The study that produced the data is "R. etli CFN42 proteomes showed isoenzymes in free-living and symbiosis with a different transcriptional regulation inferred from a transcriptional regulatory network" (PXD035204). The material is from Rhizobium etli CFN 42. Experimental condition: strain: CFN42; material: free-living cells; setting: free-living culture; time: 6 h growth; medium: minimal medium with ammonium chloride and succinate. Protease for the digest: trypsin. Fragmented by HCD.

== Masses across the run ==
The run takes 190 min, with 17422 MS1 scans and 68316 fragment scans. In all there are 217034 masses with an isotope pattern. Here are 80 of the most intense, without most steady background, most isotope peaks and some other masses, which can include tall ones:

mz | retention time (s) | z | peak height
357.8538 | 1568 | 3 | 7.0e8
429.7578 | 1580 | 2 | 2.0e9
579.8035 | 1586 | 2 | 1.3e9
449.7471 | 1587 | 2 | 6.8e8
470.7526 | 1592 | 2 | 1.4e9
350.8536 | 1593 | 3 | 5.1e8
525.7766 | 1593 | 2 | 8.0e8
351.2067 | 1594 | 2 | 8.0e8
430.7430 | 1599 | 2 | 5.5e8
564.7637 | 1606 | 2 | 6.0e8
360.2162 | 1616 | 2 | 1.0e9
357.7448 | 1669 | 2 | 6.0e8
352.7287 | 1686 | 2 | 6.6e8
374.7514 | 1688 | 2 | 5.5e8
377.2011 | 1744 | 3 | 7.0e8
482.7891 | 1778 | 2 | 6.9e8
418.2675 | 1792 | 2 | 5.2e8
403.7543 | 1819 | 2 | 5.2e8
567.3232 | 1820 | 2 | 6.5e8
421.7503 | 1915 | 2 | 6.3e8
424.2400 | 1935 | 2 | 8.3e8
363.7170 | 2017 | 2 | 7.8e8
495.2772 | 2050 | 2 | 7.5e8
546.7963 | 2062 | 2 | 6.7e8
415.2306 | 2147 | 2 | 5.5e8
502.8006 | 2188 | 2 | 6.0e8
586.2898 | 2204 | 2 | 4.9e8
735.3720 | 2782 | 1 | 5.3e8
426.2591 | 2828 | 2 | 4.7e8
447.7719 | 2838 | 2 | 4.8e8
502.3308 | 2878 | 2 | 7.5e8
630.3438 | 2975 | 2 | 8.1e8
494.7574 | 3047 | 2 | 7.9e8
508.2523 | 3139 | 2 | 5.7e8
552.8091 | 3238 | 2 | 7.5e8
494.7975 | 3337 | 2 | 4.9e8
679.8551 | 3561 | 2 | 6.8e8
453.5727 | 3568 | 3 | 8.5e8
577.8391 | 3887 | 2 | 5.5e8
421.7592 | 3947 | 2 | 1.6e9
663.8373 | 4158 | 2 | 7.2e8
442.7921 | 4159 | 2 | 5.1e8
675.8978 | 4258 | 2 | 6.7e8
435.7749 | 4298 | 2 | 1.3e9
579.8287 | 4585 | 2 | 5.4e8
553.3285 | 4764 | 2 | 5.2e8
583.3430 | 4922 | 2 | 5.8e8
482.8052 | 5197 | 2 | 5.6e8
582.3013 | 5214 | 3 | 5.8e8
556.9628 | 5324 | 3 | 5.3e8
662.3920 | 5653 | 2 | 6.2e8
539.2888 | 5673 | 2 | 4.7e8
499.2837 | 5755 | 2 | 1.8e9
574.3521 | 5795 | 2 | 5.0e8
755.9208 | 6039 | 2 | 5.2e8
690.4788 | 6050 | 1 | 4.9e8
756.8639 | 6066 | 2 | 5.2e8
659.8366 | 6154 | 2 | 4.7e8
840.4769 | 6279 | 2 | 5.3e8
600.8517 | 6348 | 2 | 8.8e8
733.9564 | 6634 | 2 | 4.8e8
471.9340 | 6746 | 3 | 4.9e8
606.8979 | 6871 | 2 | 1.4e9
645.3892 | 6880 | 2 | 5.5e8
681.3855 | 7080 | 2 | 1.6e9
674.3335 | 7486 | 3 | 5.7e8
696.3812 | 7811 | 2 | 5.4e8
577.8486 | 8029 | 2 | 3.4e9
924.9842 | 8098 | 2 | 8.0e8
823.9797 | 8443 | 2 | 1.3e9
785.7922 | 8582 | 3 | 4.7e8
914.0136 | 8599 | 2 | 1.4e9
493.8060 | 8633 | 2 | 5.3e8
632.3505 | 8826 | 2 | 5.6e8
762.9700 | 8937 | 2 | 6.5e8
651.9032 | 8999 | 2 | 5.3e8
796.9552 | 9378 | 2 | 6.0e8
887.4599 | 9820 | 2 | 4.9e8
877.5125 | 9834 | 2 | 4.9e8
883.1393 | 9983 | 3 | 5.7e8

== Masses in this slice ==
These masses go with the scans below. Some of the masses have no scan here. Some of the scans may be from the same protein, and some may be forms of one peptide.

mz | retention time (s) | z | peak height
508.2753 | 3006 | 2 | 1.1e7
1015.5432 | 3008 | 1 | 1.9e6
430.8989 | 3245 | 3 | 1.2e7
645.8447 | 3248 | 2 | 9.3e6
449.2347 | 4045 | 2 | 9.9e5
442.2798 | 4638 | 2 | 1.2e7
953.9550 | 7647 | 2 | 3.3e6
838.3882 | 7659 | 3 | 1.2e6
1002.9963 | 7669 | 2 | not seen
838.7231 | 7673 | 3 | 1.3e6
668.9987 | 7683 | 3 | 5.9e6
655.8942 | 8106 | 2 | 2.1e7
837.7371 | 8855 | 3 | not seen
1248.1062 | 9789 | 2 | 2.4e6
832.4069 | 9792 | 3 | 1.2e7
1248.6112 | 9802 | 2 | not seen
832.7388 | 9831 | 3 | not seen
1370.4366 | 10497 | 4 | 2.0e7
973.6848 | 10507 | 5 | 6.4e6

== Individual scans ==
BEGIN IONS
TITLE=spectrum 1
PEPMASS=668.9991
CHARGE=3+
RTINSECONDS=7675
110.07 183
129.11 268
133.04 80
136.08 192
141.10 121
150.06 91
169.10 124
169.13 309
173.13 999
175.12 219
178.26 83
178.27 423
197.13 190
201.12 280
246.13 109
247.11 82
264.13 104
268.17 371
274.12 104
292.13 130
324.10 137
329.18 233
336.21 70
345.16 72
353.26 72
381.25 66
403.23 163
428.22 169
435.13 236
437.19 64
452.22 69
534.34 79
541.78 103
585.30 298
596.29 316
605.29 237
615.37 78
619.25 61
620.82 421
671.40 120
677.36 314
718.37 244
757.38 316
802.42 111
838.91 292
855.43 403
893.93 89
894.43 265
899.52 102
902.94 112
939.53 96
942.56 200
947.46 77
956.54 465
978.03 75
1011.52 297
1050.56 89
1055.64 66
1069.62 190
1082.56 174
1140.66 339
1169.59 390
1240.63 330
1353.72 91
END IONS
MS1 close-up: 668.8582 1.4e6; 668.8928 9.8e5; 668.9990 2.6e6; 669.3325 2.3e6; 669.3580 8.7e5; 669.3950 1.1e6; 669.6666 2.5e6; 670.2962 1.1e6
Best match: SIQYC[+57.0215]LASAGVHLSDIDR, 99%
Annotation:
- y1 +R, 175.12
- y3 +ID, 403.23
- y5 +SD, 605.29
- y6 +L, 718.37
- y7 +H, 855.43
- y7++, 428.22
- y9 +GV, 1011.52
- y10 +A, 1082.56
- y10++, 541.78
- y11 +S, 1169.59
- y11++, 585.30
- y12 +A, 1240.63
- y12++, 620.82
- y13 +L, 1353.72
- y13++, 677.36
- y14++ +C[+57.0215], 757.38
- y15++ +Y, 838.91
- y16++ +Q, 902.94
- b2 +SI, 201.12
- b3 +Q, 329.18
- y16-H2O++, 893.93
- y16-NH3++, 894.43
- a2, 173.13
- C[+57.0215]L-CO internal, 246.13
- QY-CO internal, 264.13
- C[+57.0215]L internal, 274.12
- QY internal, 292.13
- YC[+57.0215] internal, 324.10
- C[+57.0215]LA internal, 345.16
- YC[+57.0215]L internal, 437.19
- immonium H, 110.07
- immonium C(cam), 133.04
- immonium Y, 136.08

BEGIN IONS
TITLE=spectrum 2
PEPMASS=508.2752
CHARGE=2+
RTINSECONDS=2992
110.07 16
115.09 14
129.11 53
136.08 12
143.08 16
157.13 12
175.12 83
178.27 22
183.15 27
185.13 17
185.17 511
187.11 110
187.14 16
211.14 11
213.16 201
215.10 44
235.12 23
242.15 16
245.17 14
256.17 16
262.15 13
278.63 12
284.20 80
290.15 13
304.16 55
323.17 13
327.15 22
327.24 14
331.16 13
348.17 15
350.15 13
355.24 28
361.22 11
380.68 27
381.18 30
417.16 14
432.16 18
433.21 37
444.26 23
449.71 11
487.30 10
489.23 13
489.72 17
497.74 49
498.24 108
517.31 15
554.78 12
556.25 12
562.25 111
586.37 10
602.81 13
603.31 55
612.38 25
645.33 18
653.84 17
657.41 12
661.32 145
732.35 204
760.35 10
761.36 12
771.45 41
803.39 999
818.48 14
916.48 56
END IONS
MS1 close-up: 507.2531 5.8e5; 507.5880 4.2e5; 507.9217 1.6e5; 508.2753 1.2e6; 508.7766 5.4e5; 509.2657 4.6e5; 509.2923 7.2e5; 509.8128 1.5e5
Best match: VIAAVEEER, 99%
Annotation:
- y1 +R, 175.12
- y2 +E, 304.16
- y3 +E, 433.21
- y4 +E, 562.25
- y5 +V, 661.32
- y5++, 331.16
- y6 +A, 732.35
- y7 +A, 803.39
- y8 +I, 916.48
- b2 +VI, 213.16
- b3 +A, 284.20
- b4 +A, 355.24
- a2, 185.17
- a4, 327.24
- AA-CO internal, 115.09
- AA internal, 143.08
- IA-CO internal, 157.13
- IA internal, 185.13
- AAV internal, 242.15
- IAA internal, 256.17

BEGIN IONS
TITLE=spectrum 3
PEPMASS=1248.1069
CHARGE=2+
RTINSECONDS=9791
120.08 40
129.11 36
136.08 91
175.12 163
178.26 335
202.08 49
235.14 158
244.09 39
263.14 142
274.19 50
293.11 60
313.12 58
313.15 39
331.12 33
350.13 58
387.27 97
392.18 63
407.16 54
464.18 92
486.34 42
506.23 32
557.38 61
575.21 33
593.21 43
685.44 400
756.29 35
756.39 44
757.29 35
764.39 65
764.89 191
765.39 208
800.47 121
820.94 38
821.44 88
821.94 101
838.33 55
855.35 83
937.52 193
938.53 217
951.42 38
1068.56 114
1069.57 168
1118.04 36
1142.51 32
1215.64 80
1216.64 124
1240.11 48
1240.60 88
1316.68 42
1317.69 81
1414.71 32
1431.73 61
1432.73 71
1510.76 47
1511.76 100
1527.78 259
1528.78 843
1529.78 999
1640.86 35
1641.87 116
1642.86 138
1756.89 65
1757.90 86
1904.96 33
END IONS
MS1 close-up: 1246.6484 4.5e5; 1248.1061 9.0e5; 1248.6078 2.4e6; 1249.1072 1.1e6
Best match: VYENSFDLPNTFMHDGAAVLVR, 99%
Annotation:
- y1 +R, 175.12
- y2 +V, 274.19
- y3 +L, 387.27
- y4 +V, 486.34
- y5 +A, 557.38
- y7 +GA, 685.44
- y8 +D, 800.47
- y9 +H, 937.52
- y10 +M, 1068.56
- y11 +F, 1215.64
- y12 +T, 1316.68
- y14 +PN, 1527.78
- y14++, 764.39
- y15 +L, 1640.86
- y15++, 820.94
- b2 +VY, 263.14
- b3 +E, 392.18
- b4 +N, 506.23
- b7 +SFD, 855.35
- y14-NH3, 1510.76
- b7-NH3, 838.33
- b8-NH3, 951.42
- a2, 235.14
- DGA internal, 244.09
- ENS-H2O internal, 313.12
- PNT internal, 313.15
- ENS internal, 331.12
- SFD internal, 350.13
- YEN internal, 407.16
- NSFD internal, 464.18
- immonium F, 120.08
- immonium Y, 136.08
- y9 M+1, 938.53

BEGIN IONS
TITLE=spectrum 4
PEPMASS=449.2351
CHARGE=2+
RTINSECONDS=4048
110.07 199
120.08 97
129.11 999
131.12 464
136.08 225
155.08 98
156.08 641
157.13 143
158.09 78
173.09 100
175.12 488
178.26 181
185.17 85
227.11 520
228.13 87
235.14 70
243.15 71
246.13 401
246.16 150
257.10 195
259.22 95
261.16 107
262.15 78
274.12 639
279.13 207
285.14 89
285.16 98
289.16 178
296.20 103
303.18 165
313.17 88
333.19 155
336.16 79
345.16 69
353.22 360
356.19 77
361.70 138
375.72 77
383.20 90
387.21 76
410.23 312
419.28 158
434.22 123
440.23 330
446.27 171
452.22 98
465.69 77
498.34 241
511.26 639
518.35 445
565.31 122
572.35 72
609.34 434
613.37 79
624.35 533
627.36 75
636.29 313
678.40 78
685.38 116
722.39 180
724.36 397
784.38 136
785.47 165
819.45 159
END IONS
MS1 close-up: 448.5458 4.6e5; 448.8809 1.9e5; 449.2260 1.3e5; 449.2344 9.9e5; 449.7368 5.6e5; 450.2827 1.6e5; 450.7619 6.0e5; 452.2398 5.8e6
Best match: LC[+57.0215]LAGGVAH, 99%
Annotation:
- y1 +H, 156.08
- y2 +A, 227.11
- y4 +GV, 383.20
- y5 +G, 440.23
- y6 +A, 511.26
- y7 +L, 624.35
- y8 +C[+57.0215], 784.38
- b2 +LC[+57.0215], 274.12
- b3 +L, 387.21
- a2, 246.13
- GVA internal, 228.13
- AGGV internal, 285.16
- C[+57.0215]LA internal, 345.16
- immonium H, 110.07

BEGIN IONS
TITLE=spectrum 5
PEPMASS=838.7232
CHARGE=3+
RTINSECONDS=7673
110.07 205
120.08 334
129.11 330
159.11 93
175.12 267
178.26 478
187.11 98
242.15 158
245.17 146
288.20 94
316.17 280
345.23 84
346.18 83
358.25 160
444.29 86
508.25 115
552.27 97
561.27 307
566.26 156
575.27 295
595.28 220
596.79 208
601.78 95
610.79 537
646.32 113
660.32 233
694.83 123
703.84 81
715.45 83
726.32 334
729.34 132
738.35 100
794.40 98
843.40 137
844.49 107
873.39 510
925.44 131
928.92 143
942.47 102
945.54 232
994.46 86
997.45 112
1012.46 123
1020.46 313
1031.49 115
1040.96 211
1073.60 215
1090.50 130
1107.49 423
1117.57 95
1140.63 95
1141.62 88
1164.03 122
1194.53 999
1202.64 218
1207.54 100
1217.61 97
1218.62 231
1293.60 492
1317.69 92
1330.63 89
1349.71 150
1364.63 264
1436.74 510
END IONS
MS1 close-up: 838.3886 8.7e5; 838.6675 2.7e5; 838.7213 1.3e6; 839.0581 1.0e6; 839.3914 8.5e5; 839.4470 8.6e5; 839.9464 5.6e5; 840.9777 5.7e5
Best match: VSFVSHHMSHAVSSFFMSGFER selected as M+1, 99%
Annotation:
- y1 +R, 175.12
- y4 +GFE, 508.25
- y5 +S, 595.28
- y6 +M, 726.32
- y7 +F, 873.39
- y8 +F, 1020.46
- y9 +S, 1107.49
- y10 +S, 1194.53
- y11 +V, 1293.60
- y12 +A, 1364.63
- y16++, 928.92
- y17++ +H, 997.45
- y18++ +S, 1040.96
- y19++ +V, 1090.50
- y20++ +F, 1164.03
- y21++ +S, 1207.54
- b2 +VS, 187.11
- b7, 794.40
- b8 +M, 925.44
- b9 +S, 1012.46
- b10++ +H, 575.27
- b11++ +A, 610.79
- b12++ +V, 660.32
- b13++ +S, 703.84
- b3-H2O, 316.17
- b9-H2O, 994.46
- b10-H2O++, 566.26
- b11-H2O++, 601.78
- b13-H2O++, 694.83
- b14-H2O++, 738.35
- a2, 159.11
- immonium H, 110.07
- immonium F, 120.08

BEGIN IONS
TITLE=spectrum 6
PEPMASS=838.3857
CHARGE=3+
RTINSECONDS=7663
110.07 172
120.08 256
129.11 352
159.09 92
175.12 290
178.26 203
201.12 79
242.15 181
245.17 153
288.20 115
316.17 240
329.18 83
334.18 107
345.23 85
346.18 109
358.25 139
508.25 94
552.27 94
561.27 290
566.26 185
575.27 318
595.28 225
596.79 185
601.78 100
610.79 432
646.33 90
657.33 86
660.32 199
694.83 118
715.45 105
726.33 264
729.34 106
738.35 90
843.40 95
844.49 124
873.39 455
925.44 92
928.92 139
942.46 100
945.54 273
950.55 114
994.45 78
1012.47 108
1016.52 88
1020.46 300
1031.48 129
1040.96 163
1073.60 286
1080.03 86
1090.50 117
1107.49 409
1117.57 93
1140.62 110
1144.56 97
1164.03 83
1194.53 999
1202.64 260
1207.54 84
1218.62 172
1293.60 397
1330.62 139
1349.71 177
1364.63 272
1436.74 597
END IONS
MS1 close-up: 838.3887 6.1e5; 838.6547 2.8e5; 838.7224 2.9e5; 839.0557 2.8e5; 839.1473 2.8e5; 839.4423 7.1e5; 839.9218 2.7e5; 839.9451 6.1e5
Best match: VSFVSHHMSHAVSSFFMSGFER, 99%
Annotation:
- y1 +R, 175.12
- y4 +GFE, 508.25
- y5 +S, 595.28
- y6 +M, 726.33
- y7 +F, 873.39
- y8 +F, 1020.46
- y9 +S, 1107.49
- y10 +S, 1194.53
- y11 +V, 1293.60
- y12 +A, 1364.63
- y16++, 928.92
- y18++ +SH, 1040.96
- y19++ +V, 1090.50
- y20++ +F, 1164.03
- y21++ +S, 1207.54
- b3 +VSF, 334.18
- b6 +VSH, 657.33
- b8 +HM, 925.44
- b9 +S, 1012.47
- b10++ +H, 575.27
- b11++ +A, 610.79
- b12++ +V, 660.32
- b3-H2O, 316.17
- b9-H2O, 994.45
- b10-H2O++, 566.26
- b11-H2O++, 601.78
- b13-H2O++, 694.83
- b14-H2O++, 738.35
- immonium H, 110.07
- immonium F, 120.08

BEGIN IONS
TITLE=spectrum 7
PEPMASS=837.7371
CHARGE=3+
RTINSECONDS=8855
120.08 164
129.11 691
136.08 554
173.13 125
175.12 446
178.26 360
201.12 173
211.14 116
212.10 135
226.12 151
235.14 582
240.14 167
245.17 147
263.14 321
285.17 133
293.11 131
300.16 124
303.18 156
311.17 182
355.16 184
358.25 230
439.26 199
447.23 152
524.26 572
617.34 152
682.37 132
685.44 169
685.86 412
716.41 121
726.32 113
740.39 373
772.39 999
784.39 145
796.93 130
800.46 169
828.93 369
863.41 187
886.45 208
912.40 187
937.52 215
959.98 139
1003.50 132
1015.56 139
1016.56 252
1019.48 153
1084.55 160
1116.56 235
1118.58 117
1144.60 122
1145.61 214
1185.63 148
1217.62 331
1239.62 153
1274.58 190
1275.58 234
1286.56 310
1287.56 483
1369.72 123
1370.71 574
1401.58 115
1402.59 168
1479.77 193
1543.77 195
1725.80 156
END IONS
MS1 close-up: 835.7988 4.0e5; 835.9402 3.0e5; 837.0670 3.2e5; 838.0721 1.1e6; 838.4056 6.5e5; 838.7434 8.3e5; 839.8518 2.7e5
Against scan 3, the neutral mass is about 15.99 Da heavier. Recurring here: scan 3's b2, y1, y7, y8 and y9. Shifted by that mass, divided by the ion's charge: that scan's y10 to 1084.55, y14 to 1543.77, y14++ to 772.39, y15++ to 828.93.
Best match: VYENSFDLPNTFM[+15.9949]HDGAAVLVR, 99%
Annotation:
- y1 +R, 175.12
- y7, 685.44
- y8 +D, 800.46
- y9 +H, 937.52
- y10 +M[+15.9949], 1084.55
- y14, 1543.77
- y14++, 772.39
- y15++ +L, 828.93
- y16++ +D, 886.45
- y17++ +F, 959.98
- y18++ +S, 1003.50
- b2 +VY, 263.14
- y14-CH4SO, 1479.77
- y14-CH4SO++, 740.39
- y15-CH4SO++, 796.93
- a2, 235.14
- immonium F, 120.08
- immonium Y, 136.08
Probable co-eluting peptide: LSSADPAAAPLIDPNYWSDPHDR, 3+, precursor 836.73. Ions: b2 201.12, y4 524.26, y6 726.32, b9 784.39, y7 912.40, y10 1286.56, y11 1401.58

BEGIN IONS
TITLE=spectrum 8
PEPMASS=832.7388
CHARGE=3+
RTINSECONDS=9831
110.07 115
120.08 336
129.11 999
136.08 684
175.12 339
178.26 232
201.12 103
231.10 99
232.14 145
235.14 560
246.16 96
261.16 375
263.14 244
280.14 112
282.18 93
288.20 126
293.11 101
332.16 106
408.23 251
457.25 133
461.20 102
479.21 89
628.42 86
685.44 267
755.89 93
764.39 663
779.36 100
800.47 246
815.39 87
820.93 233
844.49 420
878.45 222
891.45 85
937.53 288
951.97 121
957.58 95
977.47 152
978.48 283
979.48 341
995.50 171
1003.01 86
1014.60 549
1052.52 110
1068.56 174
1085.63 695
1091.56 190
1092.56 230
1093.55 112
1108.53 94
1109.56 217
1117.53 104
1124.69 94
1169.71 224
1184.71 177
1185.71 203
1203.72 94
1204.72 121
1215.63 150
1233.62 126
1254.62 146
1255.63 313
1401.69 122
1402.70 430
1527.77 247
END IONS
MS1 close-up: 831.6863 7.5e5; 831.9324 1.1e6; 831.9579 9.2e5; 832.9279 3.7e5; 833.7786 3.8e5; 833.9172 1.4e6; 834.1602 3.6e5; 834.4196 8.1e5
Best match: VYENSFDLPNTFMHDGAAVLVR selected as M+1, 95%
Annotation:
- y1 +R, 175.12
- y6, 628.42
- y7 +G, 685.44
- y8 +D, 800.47
- y9 +H, 937.53
- y10 +M, 1068.56
- y11 +F, 1215.63
- y14 +PNT, 1527.77
- y14++, 764.39
- y15++ +L, 820.93
- y16++ +D, 878.45
- y17++ +F, 951.97
- y18++ +S, 995.50
- y19++ +N, 1052.52
- b2 +VY, 263.14
- y14-NH3++, 755.89
- y20-NH3++, 1108.53
- a2, 235.14
- immonium H, 110.07
- immonium F, 120.08
- immonium Y, 136.08

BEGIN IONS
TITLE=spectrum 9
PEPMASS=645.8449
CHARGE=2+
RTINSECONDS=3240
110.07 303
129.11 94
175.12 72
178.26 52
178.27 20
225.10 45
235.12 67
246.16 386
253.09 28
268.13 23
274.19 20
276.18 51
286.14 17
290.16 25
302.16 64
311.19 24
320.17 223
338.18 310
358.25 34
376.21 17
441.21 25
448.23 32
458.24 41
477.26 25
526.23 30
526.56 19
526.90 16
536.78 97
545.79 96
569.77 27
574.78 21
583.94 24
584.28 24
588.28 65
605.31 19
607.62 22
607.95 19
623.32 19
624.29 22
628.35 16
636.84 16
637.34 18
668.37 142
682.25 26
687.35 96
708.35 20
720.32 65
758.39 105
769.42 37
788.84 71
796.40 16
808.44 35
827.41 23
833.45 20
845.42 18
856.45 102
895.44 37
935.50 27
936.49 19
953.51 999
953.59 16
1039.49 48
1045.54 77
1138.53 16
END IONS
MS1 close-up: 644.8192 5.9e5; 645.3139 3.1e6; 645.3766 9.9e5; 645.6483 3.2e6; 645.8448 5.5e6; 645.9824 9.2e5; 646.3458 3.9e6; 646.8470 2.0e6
Best match: LSHPSTPIPDAR, 99%
Annotation:
- y1 +R, 175.12
- y2 +A, 246.16
- y4 +PD, 458.24
- y6 +PI, 668.37
- y7 +T, 769.42
- y8 +S, 856.45
- y9 +P, 953.51
- y9++, 477.26
- y10++ +H, 545.79
- b3 +LSH, 338.18
- b6 +PST, 623.32
- b8 +PI, 833.45
- b10 +PD, 1045.54
- y4-NH3, 441.21
- y7-H2O++, 376.21
- y9-H2O, 935.50
- y9-NH3, 936.49
- y10-H2O++, 536.78
- b3-H2O, 320.17
- b6-H2O, 605.31
- parent-H2O++, 636.84
- SH internal, 225.10
- HP internal, 235.12
- PST-H2O internal, 268.13
- PST internal, 286.14
- immonium H, 110.07
- parent-H2O++ M+1, 637.34

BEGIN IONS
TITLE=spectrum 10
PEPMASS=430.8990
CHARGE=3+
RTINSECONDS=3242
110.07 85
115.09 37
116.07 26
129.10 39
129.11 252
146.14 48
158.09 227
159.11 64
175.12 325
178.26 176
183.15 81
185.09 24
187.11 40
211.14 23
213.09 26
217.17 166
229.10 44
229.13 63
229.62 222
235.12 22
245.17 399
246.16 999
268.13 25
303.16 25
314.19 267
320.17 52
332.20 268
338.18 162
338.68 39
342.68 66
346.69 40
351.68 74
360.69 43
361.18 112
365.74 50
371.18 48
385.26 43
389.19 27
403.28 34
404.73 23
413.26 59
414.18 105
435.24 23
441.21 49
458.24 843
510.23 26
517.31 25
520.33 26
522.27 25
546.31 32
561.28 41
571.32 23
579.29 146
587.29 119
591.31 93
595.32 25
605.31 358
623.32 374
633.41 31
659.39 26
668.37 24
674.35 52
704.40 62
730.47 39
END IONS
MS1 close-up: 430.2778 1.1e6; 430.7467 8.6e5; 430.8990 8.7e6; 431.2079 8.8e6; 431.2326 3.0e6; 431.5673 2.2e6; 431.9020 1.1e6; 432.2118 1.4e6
The same neutral mass as scan 9, at another charge and at about the same time. The peaks in common include that scan's b3, b6, y1, y2, y4 and y6.
Best match: LSHPSTPIPDAR, 99%
Annotation:
- y1 +R, 175.12
- y2 +A, 246.16
- y3 +D, 361.18
- y4 +P, 458.24
- y4++, 229.62
- y5 +I, 571.32
- y6 +P, 668.37
- b3 +LSH, 338.18
- b4 +P, 435.24
- b5 +S, 522.27
- b6 +T, 623.32
- b7++ +P, 360.69
- y1-NH3, 158.09
- y2-NH3, 229.13
- y4-NH3, 441.21
- b3-H2O, 320.17
- b6-H2O, 605.31
- b6-H2O++, 303.16
- b7-H2O++, 351.68
- a6, 595.32
- PI-CO internal, 183.15
- PS internal, 185.09
- PI internal, 211.14
- PD internal, 213.09
- HP internal, 235.12
- immonium H, 110.07

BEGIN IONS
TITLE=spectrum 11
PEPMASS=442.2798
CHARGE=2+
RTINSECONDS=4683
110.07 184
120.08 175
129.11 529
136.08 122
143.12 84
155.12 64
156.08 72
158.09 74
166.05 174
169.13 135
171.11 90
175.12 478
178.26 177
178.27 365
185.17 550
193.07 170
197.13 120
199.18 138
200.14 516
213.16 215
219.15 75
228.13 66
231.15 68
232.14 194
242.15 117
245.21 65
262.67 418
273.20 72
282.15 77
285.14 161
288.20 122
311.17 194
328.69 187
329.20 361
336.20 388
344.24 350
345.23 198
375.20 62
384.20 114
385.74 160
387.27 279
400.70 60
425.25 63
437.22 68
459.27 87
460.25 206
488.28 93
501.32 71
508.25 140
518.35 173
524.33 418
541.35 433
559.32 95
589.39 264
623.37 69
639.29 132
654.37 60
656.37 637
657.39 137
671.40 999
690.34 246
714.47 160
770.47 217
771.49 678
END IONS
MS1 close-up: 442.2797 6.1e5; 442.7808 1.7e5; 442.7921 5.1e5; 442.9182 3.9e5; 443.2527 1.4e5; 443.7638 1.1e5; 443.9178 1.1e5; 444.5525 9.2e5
Best match: IVFHVLR, 99%
Annotation:
- y1 +R, 175.12
- y2 +L, 288.20
- y3 +V, 387.27
- y4 +H, 524.33
- y4++, 262.67
- y5 +F, 671.40
- y5++, 336.20
- y6 +V, 770.47
- y6++, 385.74
- b2 +IV, 213.16
- y1-NH3, 158.09
- y5-NH3, 654.37
- a2, 185.17
- VFH internal, 384.20
- immonium H, 110.07
- immonium F, 120.08

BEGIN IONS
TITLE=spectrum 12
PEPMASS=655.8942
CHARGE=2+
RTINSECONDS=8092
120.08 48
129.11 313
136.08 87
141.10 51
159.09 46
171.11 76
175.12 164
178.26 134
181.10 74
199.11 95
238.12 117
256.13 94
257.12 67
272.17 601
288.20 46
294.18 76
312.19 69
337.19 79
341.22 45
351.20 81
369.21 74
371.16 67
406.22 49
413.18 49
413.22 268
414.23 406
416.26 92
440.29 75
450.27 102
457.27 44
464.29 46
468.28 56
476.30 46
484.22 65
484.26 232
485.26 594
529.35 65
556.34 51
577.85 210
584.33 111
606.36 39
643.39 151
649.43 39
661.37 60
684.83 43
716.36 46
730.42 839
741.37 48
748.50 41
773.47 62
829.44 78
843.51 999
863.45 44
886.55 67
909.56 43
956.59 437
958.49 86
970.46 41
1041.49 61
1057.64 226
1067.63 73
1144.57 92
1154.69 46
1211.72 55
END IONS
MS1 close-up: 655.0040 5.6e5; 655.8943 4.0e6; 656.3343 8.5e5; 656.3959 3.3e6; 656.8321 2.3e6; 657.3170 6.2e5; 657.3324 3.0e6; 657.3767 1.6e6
Best match: VGPTLLSNIQIR, 99%
Annotation:
- y1 +R, 175.12
- y2 +I, 288.20
- y3 +Q, 416.26
- y4 +I, 529.35
- y5 +N, 643.39
- y6 +S, 730.42
- y7 +L, 843.51
- y8 +L, 956.59
- y9 +T, 1057.64
- y10 +P, 1154.69
- y10++, 577.85
- y11 +G, 1211.72
- y11++, 606.36
- b5, 468.28
- b4-H2O, 337.19
- b5-H2O, 450.27
- a5, 440.29
- PT-CO internal, 171.11
- PT-H2O internal, 181.10
- PT internal, 199.11
- GPT-H2O internal, 238.12
- GPT internal, 256.13
- PTL-H2O internal, 294.18
- PTL internal, 312.19
- GPTL internal, 369.21

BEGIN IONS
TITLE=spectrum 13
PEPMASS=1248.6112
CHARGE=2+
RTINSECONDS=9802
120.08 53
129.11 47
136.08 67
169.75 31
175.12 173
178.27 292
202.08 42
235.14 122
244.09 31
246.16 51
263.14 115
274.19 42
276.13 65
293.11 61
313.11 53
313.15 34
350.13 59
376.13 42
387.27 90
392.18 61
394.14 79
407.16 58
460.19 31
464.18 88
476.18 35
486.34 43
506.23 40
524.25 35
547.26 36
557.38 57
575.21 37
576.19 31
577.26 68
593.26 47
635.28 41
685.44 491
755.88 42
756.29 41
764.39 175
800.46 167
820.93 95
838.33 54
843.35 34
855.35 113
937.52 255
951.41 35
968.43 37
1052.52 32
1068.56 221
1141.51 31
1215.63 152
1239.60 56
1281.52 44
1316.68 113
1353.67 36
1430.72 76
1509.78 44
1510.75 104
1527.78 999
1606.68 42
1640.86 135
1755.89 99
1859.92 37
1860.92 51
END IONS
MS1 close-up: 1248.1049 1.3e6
Best match: VYENSFDLPNTFMHDGAAVLVR selected as M+1, 99%
Annotation:
- y1 +R, 175.12
- y2 +V, 274.19
- y3 +L, 387.27
- y4 +V, 486.34
- y5 +A, 557.38
- y7 +GA, 685.44
- y8 +D, 800.46
- y9 +H, 937.52
- y10 +M, 1068.56
- y11 +F, 1215.63
- y12 +T, 1316.68
- y13 +N, 1430.72
- y14 +P, 1527.78
- y14++, 764.39
- y15 +L, 1640.86
- y15++, 820.93
- y16 +D, 1755.89
- y19++ +NSF, 1052.52
- b2 +VY, 263.14
- b3 +E, 392.18
- b4 +N, 506.23
- b7 +SFD, 855.35
- b8 +L, 968.43
- y14-H2O, 1509.78
- y14-NH3, 1510.75
- y14-NH3++, 755.88
- b7-NH3, 838.33
- b8-NH3, 951.41
- a2, 235.14
- parent-NH3++, 1239.60
- NS internal, 202.08
- EN internal, 244.09
- YE internal, 293.11
- PNT internal, 313.15
- SFD internal, 350.13
- YEN internal, 407.16
- NSFD internal, 464.18
- immonium F, 120.08
- immonium Y, 136.08

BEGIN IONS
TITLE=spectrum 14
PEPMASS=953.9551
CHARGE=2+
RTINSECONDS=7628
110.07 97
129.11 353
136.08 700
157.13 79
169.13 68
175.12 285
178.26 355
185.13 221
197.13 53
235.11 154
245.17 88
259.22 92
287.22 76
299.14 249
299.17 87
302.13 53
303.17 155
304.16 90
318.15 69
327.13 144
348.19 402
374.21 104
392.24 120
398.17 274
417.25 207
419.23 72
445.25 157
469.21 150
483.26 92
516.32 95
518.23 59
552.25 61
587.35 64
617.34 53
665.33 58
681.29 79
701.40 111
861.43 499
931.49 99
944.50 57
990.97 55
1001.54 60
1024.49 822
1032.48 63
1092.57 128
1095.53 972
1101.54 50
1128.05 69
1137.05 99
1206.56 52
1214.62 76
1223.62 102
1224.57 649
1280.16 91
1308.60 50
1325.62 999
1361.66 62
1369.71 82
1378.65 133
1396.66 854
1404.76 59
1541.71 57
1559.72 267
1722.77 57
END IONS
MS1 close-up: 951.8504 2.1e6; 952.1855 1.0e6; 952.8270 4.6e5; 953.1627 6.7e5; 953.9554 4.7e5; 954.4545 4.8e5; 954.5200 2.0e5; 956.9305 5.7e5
Best match: IAYYATEAYC[+57.0215]NAVLER, 99%
Annotation:
- y1 +R, 175.12
- y2 +E, 304.16
- y3 +L, 417.25
- y4 +V, 516.32
- y5 +A, 587.35
- y6 +N, 701.40
- y7 +C[+57.0215], 861.43
- y8 +Y, 1024.49
- y9 +A, 1095.53
- y10 +E, 1224.57
- y11 +T, 1325.62
- y12 +A, 1396.66
- y13 +Y, 1559.72
- y14 +Y, 1722.77
- b2 +IA, 185.13
- b3 +Y, 348.19
- y10-H2O, 1206.56
- y11-NH3, 1308.60
- y12-H2O, 1378.65
- y13-H2O, 1541.71
- b6-H2O, 665.33
- a2, 157.13
- AY internal, 235.11
- YY-CO internal, 299.14
- ATE internal, 302.13
- YY internal, 327.13
- AYY internal, 398.17
- AYYA internal, 469.21
- immonium Y, 136.08

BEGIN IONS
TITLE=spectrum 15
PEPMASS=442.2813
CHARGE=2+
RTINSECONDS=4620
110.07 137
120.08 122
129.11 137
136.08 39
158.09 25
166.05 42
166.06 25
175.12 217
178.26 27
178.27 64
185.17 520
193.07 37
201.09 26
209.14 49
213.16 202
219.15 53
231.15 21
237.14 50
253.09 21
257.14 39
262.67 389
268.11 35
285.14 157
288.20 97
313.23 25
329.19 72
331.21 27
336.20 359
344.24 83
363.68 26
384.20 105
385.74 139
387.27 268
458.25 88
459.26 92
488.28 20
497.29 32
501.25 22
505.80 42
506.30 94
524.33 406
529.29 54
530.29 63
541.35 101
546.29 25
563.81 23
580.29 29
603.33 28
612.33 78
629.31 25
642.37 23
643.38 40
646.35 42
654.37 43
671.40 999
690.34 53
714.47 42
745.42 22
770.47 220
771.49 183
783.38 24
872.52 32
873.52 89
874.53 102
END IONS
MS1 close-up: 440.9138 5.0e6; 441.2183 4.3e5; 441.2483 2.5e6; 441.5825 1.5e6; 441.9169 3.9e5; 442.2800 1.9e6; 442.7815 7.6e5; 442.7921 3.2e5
The same precursor as scan 11. Recurring here: scan 11's y2, y3, y4, y4++, y5, y5++, y6 and y6++.
Best match: IVFHVLR, 99%
Annotation:
- y1 +R, 175.12
- y2 +L, 288.20
- y3 +V, 387.27
- y4 +H, 524.33
- y4++, 262.67
- y5 +F, 671.40
- y5++, 336.20
- y6 +V, 770.47
- y6++, 385.74
- b2 +IV, 213.16
- b4 +FH, 497.29
- y1-NH3, 158.09
- y5-NH3, 654.37
- a2, 185.17
- HV-CO internal, 209.14
- HV internal, 237.14
- FH-CO internal, 257.14
- FH internal, 285.14
- VFH internal, 384.20
- immonium H, 110.07
- immonium F, 120.08

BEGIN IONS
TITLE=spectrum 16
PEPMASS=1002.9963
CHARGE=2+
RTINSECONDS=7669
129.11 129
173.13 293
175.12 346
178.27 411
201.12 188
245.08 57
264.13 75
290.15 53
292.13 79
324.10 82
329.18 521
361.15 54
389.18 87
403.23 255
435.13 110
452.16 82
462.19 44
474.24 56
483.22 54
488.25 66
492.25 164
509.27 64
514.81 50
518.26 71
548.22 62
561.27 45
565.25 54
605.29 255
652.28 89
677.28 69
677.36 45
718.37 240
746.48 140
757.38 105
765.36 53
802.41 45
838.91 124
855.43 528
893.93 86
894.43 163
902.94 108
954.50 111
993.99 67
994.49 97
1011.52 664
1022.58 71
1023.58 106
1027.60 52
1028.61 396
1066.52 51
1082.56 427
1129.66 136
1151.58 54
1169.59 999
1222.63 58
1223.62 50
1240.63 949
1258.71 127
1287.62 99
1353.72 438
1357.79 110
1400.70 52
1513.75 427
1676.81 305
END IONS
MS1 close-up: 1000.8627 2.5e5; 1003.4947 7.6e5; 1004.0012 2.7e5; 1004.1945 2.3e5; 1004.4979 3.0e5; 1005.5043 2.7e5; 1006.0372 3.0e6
The same neutral mass as scan 1, at another charge and at about the same time. The peaks in common include that scan's y10, y11, y12, y13, y13++, y14++, y15++ and y16++.
Best match: SIQYC[+57.0215]LASAGVHLSDIDR, 99%
Annotation:
- y1 +R, 175.12
- y2 +D, 290.15
- y3 +I, 403.23
- y4 +D, 518.26
- y5 +S, 605.29
- y6 +L, 718.37
- y7 +H, 855.43
- y8 +V, 954.50
- y9 +G, 1011.52
- y10 +A, 1082.56
- y11 +S, 1169.59
- y12 +A, 1240.63
- y13 +L, 1353.72
- y13++, 677.36
- y14 +C[+57.0215], 1513.75
- y14++, 757.38
- y15 +Y, 1676.81
- y15++, 838.91
- y16++ +Q, 902.94
- b2 +SI, 201.12
- b3 +Q, 329.18
- b4 +Y, 492.25
- b5 +C[+57.0215], 652.28
- b6 +L, 765.36
- b12, 1287.62
- b13 +L, 1400.70
- y11-H2O, 1151.58
- y12-H2O, 1222.63
- y16-H2O++, 893.93
- y16-NH3++, 894.43
- b4-H2O, 474.24
- a2, 173.13
- parent-H2O++, 993.99
- parent-NH3++, 994.49
- QY-CO internal, 264.13
- QY internal, 292.13
- YC[+57.0215] internal, 324.10
- QYC[+57.0215] internal, 452.16
- IQYC[+57.0215] internal, 565.25

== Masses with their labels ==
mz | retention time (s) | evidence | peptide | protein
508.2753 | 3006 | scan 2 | VIAAVEEER | Carbamoyltransferase protein (Q8KIP0)
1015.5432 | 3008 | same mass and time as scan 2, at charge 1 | VIAAVEEER | Carbamoyltransferase protein (Q8KIP0)
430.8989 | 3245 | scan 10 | LSHPSTPIPDAR | Carbamoyltransferase protein (Q8KIP0)
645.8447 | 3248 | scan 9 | LSHPSTPIPDAR | Carbamoyltransferase protein (Q8KIP0)
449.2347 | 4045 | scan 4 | LC[+57.0215]LAGGVAH | Carbamoyltransferase protein (Q8KIP0)
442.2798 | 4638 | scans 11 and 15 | IVFHVLR | Carbamoyltransferase protein (Q8KIP0)
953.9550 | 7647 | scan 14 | IAYYATEAYC[+57.0215]NAVLER | Carbamoyltransferase protein (Q8KIP0)
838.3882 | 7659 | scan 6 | VSFVSHHMSHAVSSFFMSGFER | Carbamoyltransferase protein (Q8KIP0)
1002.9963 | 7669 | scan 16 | SIQYC[+57.0215]LASAGVHLSDIDR | Carbamoyltransferase protein (Q8KIP0)
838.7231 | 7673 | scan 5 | VSFVSHHMSHAVSSFFMSGFER selected as M+1 | Carbamoyltransferase protein (Q8KIP0)
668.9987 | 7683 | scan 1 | SIQYC[+57.0215]LASAGVHLSDIDR | Carbamoyltransferase protein (Q8KIP0)
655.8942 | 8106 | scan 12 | VGPTLLSNIQIR | Carbamoyltransferase protein (Q8KIP0)
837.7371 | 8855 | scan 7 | VYENSFDLPNTFM[+15.9949]HDGAAVLVR | Carbamoyltransferase protein (Q8KIP0)
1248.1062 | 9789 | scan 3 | VYENSFDLPNTFMHDGAAVLVR | Carbamoyltransferase protein (Q8KIP0)
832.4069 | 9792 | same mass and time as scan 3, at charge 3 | VYENSFDLPNTFMHDGAAVLVR | Carbamoyltransferase protein (Q8KIP0)
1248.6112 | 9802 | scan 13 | VYENSFDLPNTFMHDGAAVLVR selected as M+1 | Carbamoyltransferase protein (Q8KIP0)
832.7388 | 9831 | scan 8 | VYENSFDLPNTFMHDGAAVLVR selected as M+1 | Carbamoyltransferase protein (Q8KIP0)
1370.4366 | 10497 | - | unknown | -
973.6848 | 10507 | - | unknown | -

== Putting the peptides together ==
- Scans 1, 2, 3, 4, 5, 6, 7, 8, 9, 10, 11, 12, 13, 14, 15 and 16: 9 peptides of Carbamoyltransferase protein (RHE_PD00268, Q8KIP0). These scans cover residues 13-34, 38-46, 60-93, 96-107, 127-148, 241-252, 276-282 and 293-301 of its 685 residues.